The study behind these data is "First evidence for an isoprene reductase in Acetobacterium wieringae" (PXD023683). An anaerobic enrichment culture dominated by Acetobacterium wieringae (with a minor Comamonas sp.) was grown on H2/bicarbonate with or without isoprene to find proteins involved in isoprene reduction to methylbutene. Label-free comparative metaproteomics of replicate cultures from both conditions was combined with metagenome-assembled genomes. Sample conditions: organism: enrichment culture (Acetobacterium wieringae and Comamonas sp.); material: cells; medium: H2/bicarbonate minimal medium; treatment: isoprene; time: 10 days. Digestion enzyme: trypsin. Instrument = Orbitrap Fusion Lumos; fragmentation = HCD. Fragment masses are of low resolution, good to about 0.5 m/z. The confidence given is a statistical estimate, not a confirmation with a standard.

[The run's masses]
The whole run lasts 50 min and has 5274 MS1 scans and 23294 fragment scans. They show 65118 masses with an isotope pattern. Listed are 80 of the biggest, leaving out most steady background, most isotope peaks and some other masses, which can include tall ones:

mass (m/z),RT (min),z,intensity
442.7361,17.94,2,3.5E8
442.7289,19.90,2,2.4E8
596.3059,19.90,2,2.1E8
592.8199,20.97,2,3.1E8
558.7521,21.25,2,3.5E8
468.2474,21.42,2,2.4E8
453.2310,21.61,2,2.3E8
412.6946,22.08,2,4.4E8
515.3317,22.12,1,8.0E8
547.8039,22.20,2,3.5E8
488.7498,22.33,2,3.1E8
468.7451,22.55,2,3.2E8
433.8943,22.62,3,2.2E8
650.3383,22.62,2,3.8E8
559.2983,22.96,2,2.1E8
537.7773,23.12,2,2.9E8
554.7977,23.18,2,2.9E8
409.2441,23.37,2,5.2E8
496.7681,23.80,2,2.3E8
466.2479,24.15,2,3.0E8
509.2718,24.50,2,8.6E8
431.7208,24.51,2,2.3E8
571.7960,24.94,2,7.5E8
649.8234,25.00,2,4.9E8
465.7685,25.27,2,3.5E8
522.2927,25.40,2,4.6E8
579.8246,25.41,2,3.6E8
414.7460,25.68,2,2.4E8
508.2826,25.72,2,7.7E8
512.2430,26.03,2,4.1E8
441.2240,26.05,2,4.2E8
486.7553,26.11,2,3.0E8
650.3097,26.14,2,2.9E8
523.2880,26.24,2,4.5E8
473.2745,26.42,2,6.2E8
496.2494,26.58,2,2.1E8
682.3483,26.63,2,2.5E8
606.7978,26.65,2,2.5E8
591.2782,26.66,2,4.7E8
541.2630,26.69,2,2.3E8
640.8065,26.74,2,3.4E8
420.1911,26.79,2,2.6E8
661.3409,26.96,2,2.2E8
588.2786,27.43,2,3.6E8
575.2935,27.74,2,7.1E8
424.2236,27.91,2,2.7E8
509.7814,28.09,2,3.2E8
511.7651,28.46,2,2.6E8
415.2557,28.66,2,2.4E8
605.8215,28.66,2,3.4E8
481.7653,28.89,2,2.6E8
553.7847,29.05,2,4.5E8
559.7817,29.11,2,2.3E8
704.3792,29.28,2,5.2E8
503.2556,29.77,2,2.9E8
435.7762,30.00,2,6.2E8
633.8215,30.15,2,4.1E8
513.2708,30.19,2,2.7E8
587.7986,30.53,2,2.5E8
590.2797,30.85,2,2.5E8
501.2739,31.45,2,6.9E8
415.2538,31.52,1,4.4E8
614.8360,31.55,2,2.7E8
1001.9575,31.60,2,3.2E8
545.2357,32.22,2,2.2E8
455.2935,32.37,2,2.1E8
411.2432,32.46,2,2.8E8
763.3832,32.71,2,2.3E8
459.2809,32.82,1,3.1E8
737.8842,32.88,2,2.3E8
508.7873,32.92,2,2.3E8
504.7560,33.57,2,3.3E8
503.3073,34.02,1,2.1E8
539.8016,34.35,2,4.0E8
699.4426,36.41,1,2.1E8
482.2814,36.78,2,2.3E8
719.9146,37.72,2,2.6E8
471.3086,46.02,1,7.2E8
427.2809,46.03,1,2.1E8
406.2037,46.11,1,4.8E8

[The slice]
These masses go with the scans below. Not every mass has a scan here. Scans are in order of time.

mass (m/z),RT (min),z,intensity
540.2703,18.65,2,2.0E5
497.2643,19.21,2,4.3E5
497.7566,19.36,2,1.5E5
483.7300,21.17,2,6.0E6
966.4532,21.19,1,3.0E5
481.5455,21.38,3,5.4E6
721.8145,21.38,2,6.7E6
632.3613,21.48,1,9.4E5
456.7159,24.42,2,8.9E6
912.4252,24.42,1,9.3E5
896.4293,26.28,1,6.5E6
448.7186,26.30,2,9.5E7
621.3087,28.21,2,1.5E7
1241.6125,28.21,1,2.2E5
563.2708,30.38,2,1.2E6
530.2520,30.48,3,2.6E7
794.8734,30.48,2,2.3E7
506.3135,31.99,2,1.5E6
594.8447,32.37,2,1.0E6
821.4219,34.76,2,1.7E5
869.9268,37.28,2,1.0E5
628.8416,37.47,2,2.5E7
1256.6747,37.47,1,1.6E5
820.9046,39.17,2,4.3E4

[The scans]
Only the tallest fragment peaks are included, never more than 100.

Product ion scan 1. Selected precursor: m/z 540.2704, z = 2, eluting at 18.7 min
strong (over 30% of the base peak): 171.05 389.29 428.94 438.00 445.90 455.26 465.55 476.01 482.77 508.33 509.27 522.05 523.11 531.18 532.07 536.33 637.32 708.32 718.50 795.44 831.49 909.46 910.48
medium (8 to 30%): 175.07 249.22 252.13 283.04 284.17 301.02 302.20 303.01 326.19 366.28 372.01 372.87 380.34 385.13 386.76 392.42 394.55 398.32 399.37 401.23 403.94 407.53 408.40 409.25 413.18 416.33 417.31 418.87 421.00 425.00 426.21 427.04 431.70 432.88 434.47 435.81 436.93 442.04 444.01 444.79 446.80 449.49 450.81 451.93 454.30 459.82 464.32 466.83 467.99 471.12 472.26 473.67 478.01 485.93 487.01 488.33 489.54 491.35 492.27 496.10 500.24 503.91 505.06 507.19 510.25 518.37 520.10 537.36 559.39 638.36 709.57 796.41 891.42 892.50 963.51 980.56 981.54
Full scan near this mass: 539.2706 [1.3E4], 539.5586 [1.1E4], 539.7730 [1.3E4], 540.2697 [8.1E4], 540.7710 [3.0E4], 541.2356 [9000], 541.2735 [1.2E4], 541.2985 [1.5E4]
What each peak is: 536.33 = y6 | 637.32 = y7 | 708.32 = y8 | 795.44 = y9 | 398.32 = y9^2 | 909.46 = y10 | 455.26 = y10^2 | 980.56 = y11 | 171.05 = b2 | 891.42 = y10-H2O | 426.21 = b5-NH3 | 531.18 = p-H2O^2 | 537.36 = y6 13C | 638.36 = y7 13C | 796.41 = y9 13C | 910.48 = y10 13C
Likeliest peptide: VANSATSGTSGK
Posterior probability: 0.99

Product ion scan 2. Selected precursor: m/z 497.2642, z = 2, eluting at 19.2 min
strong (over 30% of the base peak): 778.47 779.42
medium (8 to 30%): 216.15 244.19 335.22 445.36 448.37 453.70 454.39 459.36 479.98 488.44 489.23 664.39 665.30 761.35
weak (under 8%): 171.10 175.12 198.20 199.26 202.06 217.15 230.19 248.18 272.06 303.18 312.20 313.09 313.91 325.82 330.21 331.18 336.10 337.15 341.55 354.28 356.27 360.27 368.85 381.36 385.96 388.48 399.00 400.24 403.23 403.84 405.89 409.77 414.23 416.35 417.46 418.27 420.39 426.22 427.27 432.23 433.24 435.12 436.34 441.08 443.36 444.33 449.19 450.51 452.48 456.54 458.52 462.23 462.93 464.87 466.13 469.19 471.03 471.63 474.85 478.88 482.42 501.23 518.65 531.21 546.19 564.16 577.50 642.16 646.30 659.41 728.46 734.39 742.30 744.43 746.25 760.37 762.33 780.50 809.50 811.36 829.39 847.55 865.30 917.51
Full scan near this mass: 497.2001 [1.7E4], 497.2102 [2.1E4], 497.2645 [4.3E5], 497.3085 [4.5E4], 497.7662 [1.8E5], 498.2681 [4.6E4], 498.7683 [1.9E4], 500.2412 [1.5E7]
What each peak is: 248.18 = y2 | 335.22 = y3 | 448.37 = y4 | 664.39 = y6 | 778.47 = y7 | 453.70 = y8^2 | 216.15 = b2 | 330.21 = b3 | 546.19 = b5 | 659.41 = b6 | 230.19 = y2-H2O | 760.37 = y7-H2O | 761.35 = y7-NH3 | 198.20 = b2-H2O | 312.20 = b3-H2O | 313.09 = b3-NH3 | 728.46 = b7-H2O | 829.39 = b8-H2O | 488.44 = p-H2O^2 | 449.19 = y4 13C | 665.30 = y6 13C | 762.33 = y7-NH3 13C | 779.42 = y7 13C
Likeliest peptide: SKNSEISTK
Posterior probability: 0.99

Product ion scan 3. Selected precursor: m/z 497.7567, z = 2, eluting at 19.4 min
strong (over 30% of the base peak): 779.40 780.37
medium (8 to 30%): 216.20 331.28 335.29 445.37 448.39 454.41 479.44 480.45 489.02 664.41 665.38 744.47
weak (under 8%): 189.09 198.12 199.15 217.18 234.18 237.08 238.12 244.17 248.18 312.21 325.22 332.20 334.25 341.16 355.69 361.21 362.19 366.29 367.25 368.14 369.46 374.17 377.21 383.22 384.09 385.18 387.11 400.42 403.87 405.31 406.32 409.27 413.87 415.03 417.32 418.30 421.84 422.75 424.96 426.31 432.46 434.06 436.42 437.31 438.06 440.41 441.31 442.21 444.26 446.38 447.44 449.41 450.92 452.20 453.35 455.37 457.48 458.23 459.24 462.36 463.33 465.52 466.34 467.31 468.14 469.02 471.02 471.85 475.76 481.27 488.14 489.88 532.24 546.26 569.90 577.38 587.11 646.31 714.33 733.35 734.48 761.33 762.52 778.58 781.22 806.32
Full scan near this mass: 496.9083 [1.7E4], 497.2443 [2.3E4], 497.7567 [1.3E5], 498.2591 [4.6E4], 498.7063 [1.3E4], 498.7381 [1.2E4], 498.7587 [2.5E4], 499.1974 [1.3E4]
Compared with scan 2, the neutral mass is about 0.99 Da heavier. The peaks in common include scan 2's b2, y2, y3, y4 and y6.
What each peak is: 248.18 = y2 | 335.29 = y3 | 448.39 = y4 | 577.38 = y5 | 664.41 = y6 | 779.40 = y7 | 454.41 = y8^2 | 216.20 = b2 | 331.28 = b3 | 445.37 = y8-H2O^2 | 489.02 = p-H2O^2 | 449.41 = y4 13C | 665.38 = y6 13C | 780.37 = y7 13C
Likeliest peptide: SKN[Deamidated]SEISTK
Posterior probability: 0.99

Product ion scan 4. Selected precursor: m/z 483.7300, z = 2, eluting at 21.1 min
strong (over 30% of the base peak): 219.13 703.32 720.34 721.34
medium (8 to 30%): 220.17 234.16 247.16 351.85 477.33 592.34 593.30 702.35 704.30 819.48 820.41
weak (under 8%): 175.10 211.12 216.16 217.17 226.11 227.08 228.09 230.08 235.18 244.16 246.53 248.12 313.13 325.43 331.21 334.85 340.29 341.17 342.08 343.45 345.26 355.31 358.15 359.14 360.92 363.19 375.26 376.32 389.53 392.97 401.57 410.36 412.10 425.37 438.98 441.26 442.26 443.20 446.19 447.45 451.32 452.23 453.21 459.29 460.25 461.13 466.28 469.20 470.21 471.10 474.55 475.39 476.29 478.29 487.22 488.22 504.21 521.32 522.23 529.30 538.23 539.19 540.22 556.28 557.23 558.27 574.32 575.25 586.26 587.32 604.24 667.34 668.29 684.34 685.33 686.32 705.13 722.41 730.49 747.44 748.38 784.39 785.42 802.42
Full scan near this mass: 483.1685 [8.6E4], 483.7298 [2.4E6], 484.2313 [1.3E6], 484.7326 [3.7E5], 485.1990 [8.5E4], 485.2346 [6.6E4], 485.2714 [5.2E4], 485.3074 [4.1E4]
What each peak is: 234.16 = y2 | 363.19 = y3 | 477.33 = y4 | 592.34 = y5 | 720.34 = y6 | 819.48 = y7 | 247.16 = b2 | 375.26 = b3 | 820.41 = b7 | 216.16 = y2-H2O | 345.26 = y3-H2O | 460.25 = y4-NH3 | 574.32 = y5-H2O | 702.35 = y6-H2O | 703.32 = y6-NH3 | 351.85 = y6-H2O^2 | 358.15 = b3-NH3 | 219.13 = a2 | 478.29 = y4 13C | 593.30 = y5 13C | 704.30 = y6-NH3 13C | 721.34 = y6 13C
Likeliest peptide: FVQDNESK
Posterior probability: 0.99

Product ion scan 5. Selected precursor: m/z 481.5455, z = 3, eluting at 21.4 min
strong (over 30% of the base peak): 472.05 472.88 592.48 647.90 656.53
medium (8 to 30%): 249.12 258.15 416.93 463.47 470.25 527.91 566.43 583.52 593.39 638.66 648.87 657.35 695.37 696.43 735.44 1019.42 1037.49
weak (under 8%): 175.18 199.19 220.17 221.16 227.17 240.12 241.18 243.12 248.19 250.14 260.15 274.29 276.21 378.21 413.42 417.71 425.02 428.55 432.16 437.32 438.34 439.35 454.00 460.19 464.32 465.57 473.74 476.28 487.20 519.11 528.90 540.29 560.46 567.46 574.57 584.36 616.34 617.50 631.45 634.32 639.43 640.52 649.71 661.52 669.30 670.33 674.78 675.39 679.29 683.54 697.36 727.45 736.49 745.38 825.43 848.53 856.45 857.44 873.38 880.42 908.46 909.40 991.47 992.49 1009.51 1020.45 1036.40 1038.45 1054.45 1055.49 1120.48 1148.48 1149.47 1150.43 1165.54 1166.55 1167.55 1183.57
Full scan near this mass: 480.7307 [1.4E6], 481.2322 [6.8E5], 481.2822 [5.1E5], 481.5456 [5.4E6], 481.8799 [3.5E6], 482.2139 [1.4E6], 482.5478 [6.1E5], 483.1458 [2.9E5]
What each peak is: 276.21 = y2 | 439.35 = y3 | 540.29 = y4 | 669.30 = y5 | 825.43 = y6 | 1054.45 = y8 | 527.91 = y8^2 | 1183.57 = y9 | 592.48 = y9^2 | 656.53 = y10^2 | 260.15 = b2 | 258.15 = y2-H2O | 1037.49 = y8-NH3 | 1038.45 = y8-NH3 13C
Likeliest peptide: MQENDRETYEK
Posterior probability: 0.99

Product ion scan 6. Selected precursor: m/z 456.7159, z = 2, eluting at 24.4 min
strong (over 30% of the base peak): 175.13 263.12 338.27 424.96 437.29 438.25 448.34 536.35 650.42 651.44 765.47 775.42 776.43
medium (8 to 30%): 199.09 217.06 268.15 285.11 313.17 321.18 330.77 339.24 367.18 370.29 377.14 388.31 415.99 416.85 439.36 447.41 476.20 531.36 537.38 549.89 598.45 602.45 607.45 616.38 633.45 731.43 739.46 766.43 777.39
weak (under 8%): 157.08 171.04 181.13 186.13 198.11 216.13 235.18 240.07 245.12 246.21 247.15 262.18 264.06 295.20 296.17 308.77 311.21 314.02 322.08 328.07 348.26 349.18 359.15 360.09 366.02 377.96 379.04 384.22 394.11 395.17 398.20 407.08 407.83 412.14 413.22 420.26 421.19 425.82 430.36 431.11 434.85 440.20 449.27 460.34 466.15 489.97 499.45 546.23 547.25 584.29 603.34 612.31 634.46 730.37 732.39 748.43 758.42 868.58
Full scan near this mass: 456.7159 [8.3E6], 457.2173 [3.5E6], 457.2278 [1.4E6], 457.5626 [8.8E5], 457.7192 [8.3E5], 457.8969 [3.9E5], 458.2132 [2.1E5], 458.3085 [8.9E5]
What each peak is: 175.13 = y1 | 338.27 = y2 | 437.29 = y3 | 536.35 = y4 | 650.42 = y5 | 765.47 = y6 | 263.12 = b2 | 377.14 = b3 | 476.20 = b4 | 321.18 = y2-NH3 | 420.26 = y3-NH3 | 748.43 = y6-NH3 | 245.12 = b2-H2O | 359.15 = b3-H2O | 235.18 = a2 | 377.96 = b3 13C | 438.25 = y3 13C | 537.38 = y4 13C | 651.44 = y5 13C | 766.43 = y6 13C
Likeliest peptide: M[Oxidation]DNVVYR
Posterior probability: 0.99

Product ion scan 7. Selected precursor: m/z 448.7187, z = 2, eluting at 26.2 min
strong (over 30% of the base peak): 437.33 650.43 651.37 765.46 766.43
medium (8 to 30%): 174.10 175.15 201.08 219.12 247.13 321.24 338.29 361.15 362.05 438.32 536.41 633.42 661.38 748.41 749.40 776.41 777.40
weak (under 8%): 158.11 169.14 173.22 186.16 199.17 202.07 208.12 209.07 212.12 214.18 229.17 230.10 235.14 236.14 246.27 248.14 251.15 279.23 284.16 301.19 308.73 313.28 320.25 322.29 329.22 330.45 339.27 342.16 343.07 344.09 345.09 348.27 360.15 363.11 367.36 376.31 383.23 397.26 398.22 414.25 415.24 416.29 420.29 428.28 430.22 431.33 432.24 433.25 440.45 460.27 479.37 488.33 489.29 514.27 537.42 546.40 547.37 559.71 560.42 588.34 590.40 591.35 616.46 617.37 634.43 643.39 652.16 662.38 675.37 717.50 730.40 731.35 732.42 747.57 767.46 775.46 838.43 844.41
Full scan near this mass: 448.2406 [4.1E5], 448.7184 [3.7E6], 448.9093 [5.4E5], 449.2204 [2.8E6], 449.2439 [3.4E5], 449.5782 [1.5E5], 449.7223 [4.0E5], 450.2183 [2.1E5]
Relative to scan 6, the neutral mass is about 15.99 Da lighter. The peaks in common include that scan's y1, y2, y3, y4, y5 and y6. Shifted by that mass: scan 6's b2 to 247.13, b3 to 361.15, b4 to 460.27.
What each peak is: 175.15 = y1 | 338.29 = y2 | 437.33 = y3 | 536.41 = y4 | 650.43 = y5 | 765.46 = y6 | 247.13 = b2 | 361.15 = b3 | 460.27 = b4 | 158.11 = y1-NH3 | 320.25 = y2-H2O | 321.24 = y2-NH3 | 420.29 = y3-NH3 | 633.42 = y5-NH3 | 748.41 = y6-NH3 | 229.17 = b2-H2O | 343.07 = b3-H2O | 344.09 = b3-NH3 | 219.12 = a2 | 438.32 = y3 13C | 537.42 = y4 13C | 634.43 = y5-NH3 13C | 651.37 = y5 13C | 749.40 = y6-NH3 13C | 766.43 = y6 13C
Likeliest peptide: MDNVVYR
Posterior probability: 0.99

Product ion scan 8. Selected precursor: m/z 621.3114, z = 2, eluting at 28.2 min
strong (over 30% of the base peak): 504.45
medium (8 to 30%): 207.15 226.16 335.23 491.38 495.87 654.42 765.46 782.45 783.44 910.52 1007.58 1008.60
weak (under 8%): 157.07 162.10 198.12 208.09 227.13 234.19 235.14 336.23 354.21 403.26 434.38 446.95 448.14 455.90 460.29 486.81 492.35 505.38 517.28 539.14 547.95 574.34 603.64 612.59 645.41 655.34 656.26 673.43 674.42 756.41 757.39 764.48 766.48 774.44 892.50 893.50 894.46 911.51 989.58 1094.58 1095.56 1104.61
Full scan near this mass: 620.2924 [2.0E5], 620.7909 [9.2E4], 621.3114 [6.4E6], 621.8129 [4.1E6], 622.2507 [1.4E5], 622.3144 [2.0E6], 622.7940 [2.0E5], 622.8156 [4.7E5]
What each peak is: 234.19 = y2 | 335.23 = y3 | 491.38 = y5 | 654.42 = y6 | 782.45 = y7 | 910.52 = y8 | 455.90 = y8^2 | 1007.58 = y9 | 504.45 = y9^2 | 547.95 = y10^2 | 235.14 = b2 | 764.48 = y7-H2O | 765.46 = y7-NH3 | 893.50 = y8-NH3 | 446.95 = y8-H2O^2 | 207.15 = a2 | 492.35 = y5 13C | 655.34 = y6 13C | 766.48 = y7-NH3 13C | 783.44 = y7 13C | 894.46 = y8-NH3 13C | 911.51 = y8 13C
Likeliest peptide: FSPQQYGVTSK
Posterior probability: 0.99

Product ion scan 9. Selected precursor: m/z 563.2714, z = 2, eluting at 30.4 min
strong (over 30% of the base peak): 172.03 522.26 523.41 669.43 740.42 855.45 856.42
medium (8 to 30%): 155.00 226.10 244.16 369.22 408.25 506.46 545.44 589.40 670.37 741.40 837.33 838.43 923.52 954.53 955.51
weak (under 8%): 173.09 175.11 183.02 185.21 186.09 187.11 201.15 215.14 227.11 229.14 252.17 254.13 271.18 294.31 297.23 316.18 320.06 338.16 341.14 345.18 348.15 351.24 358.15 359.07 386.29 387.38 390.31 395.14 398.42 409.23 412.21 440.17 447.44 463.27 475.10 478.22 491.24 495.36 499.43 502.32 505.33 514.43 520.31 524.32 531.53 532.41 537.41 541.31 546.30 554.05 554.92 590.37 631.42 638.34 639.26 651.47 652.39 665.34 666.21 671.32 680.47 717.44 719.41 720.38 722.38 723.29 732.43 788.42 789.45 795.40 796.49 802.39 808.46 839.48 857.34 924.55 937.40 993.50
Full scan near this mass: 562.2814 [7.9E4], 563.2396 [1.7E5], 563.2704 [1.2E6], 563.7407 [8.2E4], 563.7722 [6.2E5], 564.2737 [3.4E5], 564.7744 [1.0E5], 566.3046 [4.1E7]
What each peak is: 294.31 = y2 | 351.24 = y3 | 408.25 = y4 | 522.26 = y5 | 669.43 = y6 | 740.42 = y7 | 855.45 = y8 | 954.53 = y9 | 172.03 = b2 | 271.18 = b3 | 386.29 = b4 | 505.33 = y5-NH3 | 652.39 = y6-NH3 | 837.33 = y8-H2O | 155.00 = b2-NH3 | 254.13 = b3-NH3 | 369.22 = b4-NH3 | 440.17 = b5-NH3 | 409.23 = y4 13C | 670.37 = y6 13C | 741.40 = y7 13C | 856.42 = y8 13C | 955.51 = y9 13C
Likeliest peptide: GNVDAFNGGFK
Posterior probability: 0.98

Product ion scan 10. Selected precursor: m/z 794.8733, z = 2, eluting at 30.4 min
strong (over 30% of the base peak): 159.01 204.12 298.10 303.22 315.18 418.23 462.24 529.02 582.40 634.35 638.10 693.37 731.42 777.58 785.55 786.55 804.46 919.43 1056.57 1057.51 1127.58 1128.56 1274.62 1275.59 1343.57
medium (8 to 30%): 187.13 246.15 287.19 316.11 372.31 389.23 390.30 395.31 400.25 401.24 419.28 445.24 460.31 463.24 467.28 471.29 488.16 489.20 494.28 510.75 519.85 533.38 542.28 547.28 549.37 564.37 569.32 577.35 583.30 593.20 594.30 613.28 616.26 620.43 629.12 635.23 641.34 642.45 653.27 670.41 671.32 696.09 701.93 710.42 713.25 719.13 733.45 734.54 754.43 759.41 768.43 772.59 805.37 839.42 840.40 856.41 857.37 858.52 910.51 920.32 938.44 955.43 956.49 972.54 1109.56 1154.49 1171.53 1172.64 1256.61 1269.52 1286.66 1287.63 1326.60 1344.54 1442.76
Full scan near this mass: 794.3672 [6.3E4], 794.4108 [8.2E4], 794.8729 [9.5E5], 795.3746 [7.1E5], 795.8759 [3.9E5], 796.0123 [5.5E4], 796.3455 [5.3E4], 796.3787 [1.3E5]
What each peak is: 246.15 = y2 | 303.22 = y3 | 418.23 = y4 | 547.28 = y5 | 634.35 = y6 | 733.45 = y7 | 804.46 = y8 | 919.43 = y9 | 460.31 = y9^2 | 1056.57 = y10 | 529.02 = y10^2 | 1127.58 = y11 | 564.37 = y11^2 | 1274.62 = y12 | 638.10 = y12^2 | 701.93 = y13^2 | 315.18 = b2 | 462.24 = b3 | 533.38 = b4 | 670.41 = b5 | 856.41 = b7 | 955.43 = b8 | 1171.53 = b10 | 1286.66 = b11 | 1343.57 = b12 | 1442.76 = b13 | 400.25 = y4-H2O | 1109.56 = y11-H2O | 1256.61 = y12-H2O | 298.10 = b2-NH3 | 445.24 = b3-NH3 | 653.27 = b5-NH3 | 768.43 = b6-NH3 | 839.42 = b7-NH3 | 938.44 = b8-NH3 | 1154.49 = b10-NH3 | 1269.52 = b11-NH3 | 1326.60 = b12-NH3 | 287.19 = a2 | 419.28 = y4 13C | 463.24 = b3 13C | 635.23 = y6 13C | 671.32 = b5 13C | 805.37 = y8 13C | 840.40 = b7-NH3 13C | 857.37 = b7 13C | 920.32 = y9 13C | 956.49 = b8 13C | 1057.51 = y10 13C | 1128.56 = y11 13C | 1172.64 = b10 13C | 1275.59 = y12 13C | 1287.63 = b11 13C | 1344.54 = b12 13C
Likeliest peptide: WQFAHDAVSEDGVK
Posterior probability: 0.99

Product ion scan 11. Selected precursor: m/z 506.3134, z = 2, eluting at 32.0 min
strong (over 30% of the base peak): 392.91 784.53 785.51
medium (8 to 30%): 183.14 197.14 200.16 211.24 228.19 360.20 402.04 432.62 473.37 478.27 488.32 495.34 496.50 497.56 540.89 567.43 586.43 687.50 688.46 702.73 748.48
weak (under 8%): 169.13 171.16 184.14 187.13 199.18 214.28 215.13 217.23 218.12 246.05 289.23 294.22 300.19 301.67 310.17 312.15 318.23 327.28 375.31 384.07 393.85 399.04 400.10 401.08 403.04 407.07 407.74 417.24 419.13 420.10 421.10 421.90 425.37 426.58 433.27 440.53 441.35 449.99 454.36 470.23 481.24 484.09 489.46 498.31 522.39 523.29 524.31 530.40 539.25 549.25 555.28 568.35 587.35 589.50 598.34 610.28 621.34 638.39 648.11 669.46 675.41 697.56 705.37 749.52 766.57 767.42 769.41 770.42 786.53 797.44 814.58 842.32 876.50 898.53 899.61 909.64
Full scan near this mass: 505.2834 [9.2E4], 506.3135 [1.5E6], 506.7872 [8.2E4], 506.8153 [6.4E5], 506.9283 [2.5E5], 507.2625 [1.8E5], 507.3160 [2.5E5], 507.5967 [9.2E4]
What each peak is: 218.12 = y2 | 289.23 = y3 | 360.20 = y4 | 473.37 = y5 | 586.43 = y6 | 687.50 = y7 | 784.53 = y8 | 392.91 = y8^2 | 898.53 = y9 | 228.19 = b2 | 669.46 = y7-H2O | 211.24 = b2-NH3 | 200.16 = a2 or y2-H2O | 497.56 = p-H2O^2 | 587.35 = y6 13C | 688.46 = y7 13C | 785.51 = y8 13C | 899.61 = y9 13C
Likeliest peptide: INPTILAAAK
Posterior probability: 0.99

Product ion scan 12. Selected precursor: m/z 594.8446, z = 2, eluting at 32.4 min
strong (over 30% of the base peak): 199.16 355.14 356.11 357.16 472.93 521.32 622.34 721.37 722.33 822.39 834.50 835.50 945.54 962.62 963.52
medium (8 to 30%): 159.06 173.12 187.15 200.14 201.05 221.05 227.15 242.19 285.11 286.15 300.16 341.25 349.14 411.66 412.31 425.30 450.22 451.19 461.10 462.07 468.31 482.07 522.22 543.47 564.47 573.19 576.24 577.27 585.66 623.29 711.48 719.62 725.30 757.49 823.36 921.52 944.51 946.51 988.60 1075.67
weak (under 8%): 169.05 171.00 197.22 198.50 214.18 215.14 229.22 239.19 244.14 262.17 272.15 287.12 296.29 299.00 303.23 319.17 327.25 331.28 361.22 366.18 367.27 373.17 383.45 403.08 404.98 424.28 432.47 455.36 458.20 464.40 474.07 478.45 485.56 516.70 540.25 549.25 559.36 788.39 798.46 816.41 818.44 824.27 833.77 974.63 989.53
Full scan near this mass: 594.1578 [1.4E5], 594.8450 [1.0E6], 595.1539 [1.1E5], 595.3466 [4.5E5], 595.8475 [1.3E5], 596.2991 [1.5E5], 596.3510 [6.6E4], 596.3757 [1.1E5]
What each peak is: 262.17 = y2 | 349.14 = y3 | 450.22 = y4 | 521.32 = y5 | 622.34 = y6 | 721.37 = y7 | 361.22 = y7^2 | 834.50 = y8 | 962.62 = y9 | 482.07 = y9^2 | 1075.67 = y10 | 227.15 = b2 | 355.14 = b3 | 468.31 = b4 | 244.14 = y2-H2O | 816.41 = y8-H2O | 944.51 = y9-H2O | 945.54 = y9-NH3 | 199.16 = a2 | 327.25 = a3 | 711.48 = a7 | 522.22 = y5 13C | 623.29 = y6 13C | 722.33 = y7 13C | 835.50 = y8 13C | 946.51 = y9-NH3 13C | 963.52 = y9 13C
Likeliest peptide: LIQLVTATSDK
Posterior probability: 0.99

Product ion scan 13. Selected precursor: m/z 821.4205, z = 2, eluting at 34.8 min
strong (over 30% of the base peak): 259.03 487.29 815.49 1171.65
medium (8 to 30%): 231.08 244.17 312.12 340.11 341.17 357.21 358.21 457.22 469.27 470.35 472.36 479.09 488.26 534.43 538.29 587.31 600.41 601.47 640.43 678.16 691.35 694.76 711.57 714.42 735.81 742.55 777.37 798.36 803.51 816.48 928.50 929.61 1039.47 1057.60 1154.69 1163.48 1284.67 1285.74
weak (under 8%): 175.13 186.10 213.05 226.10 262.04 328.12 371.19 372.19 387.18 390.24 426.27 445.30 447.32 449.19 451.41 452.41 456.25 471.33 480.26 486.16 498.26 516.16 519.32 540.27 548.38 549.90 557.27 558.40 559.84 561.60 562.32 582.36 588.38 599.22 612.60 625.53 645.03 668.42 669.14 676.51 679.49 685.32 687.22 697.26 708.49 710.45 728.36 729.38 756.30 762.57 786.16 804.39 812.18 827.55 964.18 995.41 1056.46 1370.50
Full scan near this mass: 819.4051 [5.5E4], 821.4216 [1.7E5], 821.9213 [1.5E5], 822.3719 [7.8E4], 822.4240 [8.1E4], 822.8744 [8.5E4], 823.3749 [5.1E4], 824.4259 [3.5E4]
What each peak is: 262.04 = y2 | 390.24 = y3 | 487.29 = y4 | 600.41 = y5 | 728.36 = y6 | 815.49 = y7 | 928.50 = y8 | 1171.65 = y10 | 1284.67 = y11 | 259.03 = b2 | 358.21 = b3 | 471.33 = b4 | 714.42 = b6 | 827.55 = b7 | 244.17 = y2-H2O | 372.19 = y3-H2O | 469.27 = y4-H2O | 470.35 = y4-NH3 | 582.36 = y5-H2O | 710.45 = y6-H2O | 798.36 = y7-NH3 | 1154.69 = y10-NH3 | 340.11 = b3-H2O | 697.26 = b6-NH3 | 231.08 = a2 | 558.40 = a5 | 488.26 = y4 13C | 601.47 = y5 13C | 816.48 = y7 13C | 1285.74 = y11 13C
Likeliest peptide: EEVLDQLSQLPQDK
Posterior probability: 0.99

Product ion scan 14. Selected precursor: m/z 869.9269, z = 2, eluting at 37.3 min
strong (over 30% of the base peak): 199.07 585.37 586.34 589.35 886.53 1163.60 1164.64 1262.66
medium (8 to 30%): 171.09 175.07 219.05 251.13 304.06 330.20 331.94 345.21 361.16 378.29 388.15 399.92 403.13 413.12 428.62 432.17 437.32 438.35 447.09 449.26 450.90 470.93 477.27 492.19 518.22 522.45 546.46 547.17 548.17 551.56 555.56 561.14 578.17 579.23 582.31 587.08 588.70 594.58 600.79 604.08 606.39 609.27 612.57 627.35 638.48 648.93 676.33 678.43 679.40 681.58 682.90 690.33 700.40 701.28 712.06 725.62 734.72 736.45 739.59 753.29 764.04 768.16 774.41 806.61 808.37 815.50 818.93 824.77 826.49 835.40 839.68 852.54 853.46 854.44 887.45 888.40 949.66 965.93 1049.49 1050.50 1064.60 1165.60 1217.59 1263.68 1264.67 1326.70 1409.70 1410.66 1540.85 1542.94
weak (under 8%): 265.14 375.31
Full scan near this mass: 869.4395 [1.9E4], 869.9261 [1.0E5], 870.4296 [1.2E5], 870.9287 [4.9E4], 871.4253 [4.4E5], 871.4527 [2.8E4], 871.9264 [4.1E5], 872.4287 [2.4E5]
What each peak is: 175.07 = y1 | 304.06 = y2 | 375.31 = y3 | 585.37 = y5 | 700.40 = y6 | 815.50 = y7 | 886.53 = y8 | 1049.49 = y9 | 1163.60 = y10 | 582.31 = y10^2 | 1262.66 = y11 | 1409.70 = y12 | 1540.85 = y13 | 199.07 = b2 | 330.20 = b3 | 477.27 = b4 | 690.33 = b6 | 835.40 = b7-H2O | 171.09 = a2 | 449.26 = a4 | 701.28 = y6 13C | 887.45 = y8 13C | 1164.64 = y10 13C | 1263.68 = y11 13C | 1410.66 = y12 13C
Likeliest peptide: VVMFVNYADDPIAER
Posterior probability: 0.99

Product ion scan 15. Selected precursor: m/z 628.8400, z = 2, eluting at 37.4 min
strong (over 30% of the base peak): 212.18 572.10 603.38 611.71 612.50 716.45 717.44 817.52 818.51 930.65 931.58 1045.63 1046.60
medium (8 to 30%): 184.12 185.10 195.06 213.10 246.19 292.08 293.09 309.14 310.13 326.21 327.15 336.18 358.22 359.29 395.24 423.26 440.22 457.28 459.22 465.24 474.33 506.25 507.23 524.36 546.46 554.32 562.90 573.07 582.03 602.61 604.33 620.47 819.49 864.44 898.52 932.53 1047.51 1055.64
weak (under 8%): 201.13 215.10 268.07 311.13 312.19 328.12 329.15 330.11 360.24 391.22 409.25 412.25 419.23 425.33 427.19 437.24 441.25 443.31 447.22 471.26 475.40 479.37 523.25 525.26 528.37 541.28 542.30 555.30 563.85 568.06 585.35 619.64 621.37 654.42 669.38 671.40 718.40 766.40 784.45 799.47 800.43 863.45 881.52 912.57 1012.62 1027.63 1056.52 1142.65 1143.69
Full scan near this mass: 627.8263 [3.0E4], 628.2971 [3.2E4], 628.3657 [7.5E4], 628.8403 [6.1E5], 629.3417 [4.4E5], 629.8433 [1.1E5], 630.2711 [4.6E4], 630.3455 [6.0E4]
What each peak is: 246.19 = y2 | 359.29 = y3 | 474.33 = y4 | 603.38 = y5 | 716.45 = y6 | 817.52 = y7 | 409.25 = y7^2 | 930.65 = y8 | 1045.63 = y9 | 1142.65 = y10 | 572.10 = y10^2 | 212.18 = b2 | 327.15 = b3 | 440.22 = b4 | 541.28 = b5 | 654.42 = b6 | 898.52 = b8 | 457.28 = y4-NH3 | 585.35 = y5-H2O | 799.47 = y7-H2O | 800.43 = y7-NH3 | 912.57 = y8-H2O | 1027.63 = y9-H2O | 195.06 = b2-NH3 | 309.14 = b3-H2O | 310.13 = b3-NH3 | 423.26 = b4-NH3 | 523.25 = b5-H2O | 524.36 = b5-NH3 | 766.40 = b7-NH3 | 881.52 = b8-NH3 | 184.12 = a2 | 412.25 = a4 | 360.24 = y3 13C | 475.40 = y4 13C | 604.33 = y5 13C | 717.44 = y6 13C | 818.51 = y7 13C | 931.58 = y8 13C | 1046.60 = y9 13C | 1143.69 = y10 13C
Likeliest peptide: NPDLTIEDLVK
Posterior probability: 0.99

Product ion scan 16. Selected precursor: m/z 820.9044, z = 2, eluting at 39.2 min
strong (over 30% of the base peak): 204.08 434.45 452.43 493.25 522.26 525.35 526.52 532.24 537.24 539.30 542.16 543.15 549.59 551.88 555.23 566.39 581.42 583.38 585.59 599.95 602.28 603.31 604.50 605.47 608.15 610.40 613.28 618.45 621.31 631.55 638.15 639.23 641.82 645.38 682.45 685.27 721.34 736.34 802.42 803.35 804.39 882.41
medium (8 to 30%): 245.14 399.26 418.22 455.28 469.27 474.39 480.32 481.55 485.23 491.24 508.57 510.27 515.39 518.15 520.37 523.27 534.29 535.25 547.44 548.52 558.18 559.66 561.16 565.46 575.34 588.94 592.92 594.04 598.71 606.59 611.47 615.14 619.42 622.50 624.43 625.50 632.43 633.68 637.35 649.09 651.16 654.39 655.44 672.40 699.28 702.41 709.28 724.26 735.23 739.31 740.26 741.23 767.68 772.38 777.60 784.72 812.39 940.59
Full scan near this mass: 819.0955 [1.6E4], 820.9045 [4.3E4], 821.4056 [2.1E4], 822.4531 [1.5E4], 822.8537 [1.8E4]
What each peak is: no ion series assigned
Likeliest peptide: not identified

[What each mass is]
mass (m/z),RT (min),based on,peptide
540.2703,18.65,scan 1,VANSATSGTSGK
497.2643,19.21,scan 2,SKNSEISTK
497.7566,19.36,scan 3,SKN[Deamidated]SEISTK
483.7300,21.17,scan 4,FVQDNESK
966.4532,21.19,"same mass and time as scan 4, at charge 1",FVQDNESK
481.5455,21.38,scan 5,MQENDRETYEK
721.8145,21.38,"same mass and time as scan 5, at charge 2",MQENDRETYEK
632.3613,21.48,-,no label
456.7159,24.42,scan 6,M[Oxidation]DNVVYR
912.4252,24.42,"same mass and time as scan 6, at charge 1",M[Oxidation]DNVVYR
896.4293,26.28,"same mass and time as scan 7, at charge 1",MDNVVYR
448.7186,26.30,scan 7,MDNVVYR
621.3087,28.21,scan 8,FSPQQYGVTSK
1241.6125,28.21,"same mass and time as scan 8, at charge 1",FSPQQYGVTSK
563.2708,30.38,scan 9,GNVDAFNGGFK
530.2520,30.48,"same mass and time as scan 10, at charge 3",WQFAHDAVSEDGVK
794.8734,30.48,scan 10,WQFAHDAVSEDGVK
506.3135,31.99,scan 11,INPTILAAAK
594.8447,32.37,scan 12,LIQLVTATSDK
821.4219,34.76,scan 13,EEVLDQLSQLPQDK
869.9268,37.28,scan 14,VVMFVNYADDPIAER
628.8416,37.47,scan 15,NPDLTIEDLVK
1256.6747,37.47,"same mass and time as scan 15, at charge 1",NPDLTIEDLVK
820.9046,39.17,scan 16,no label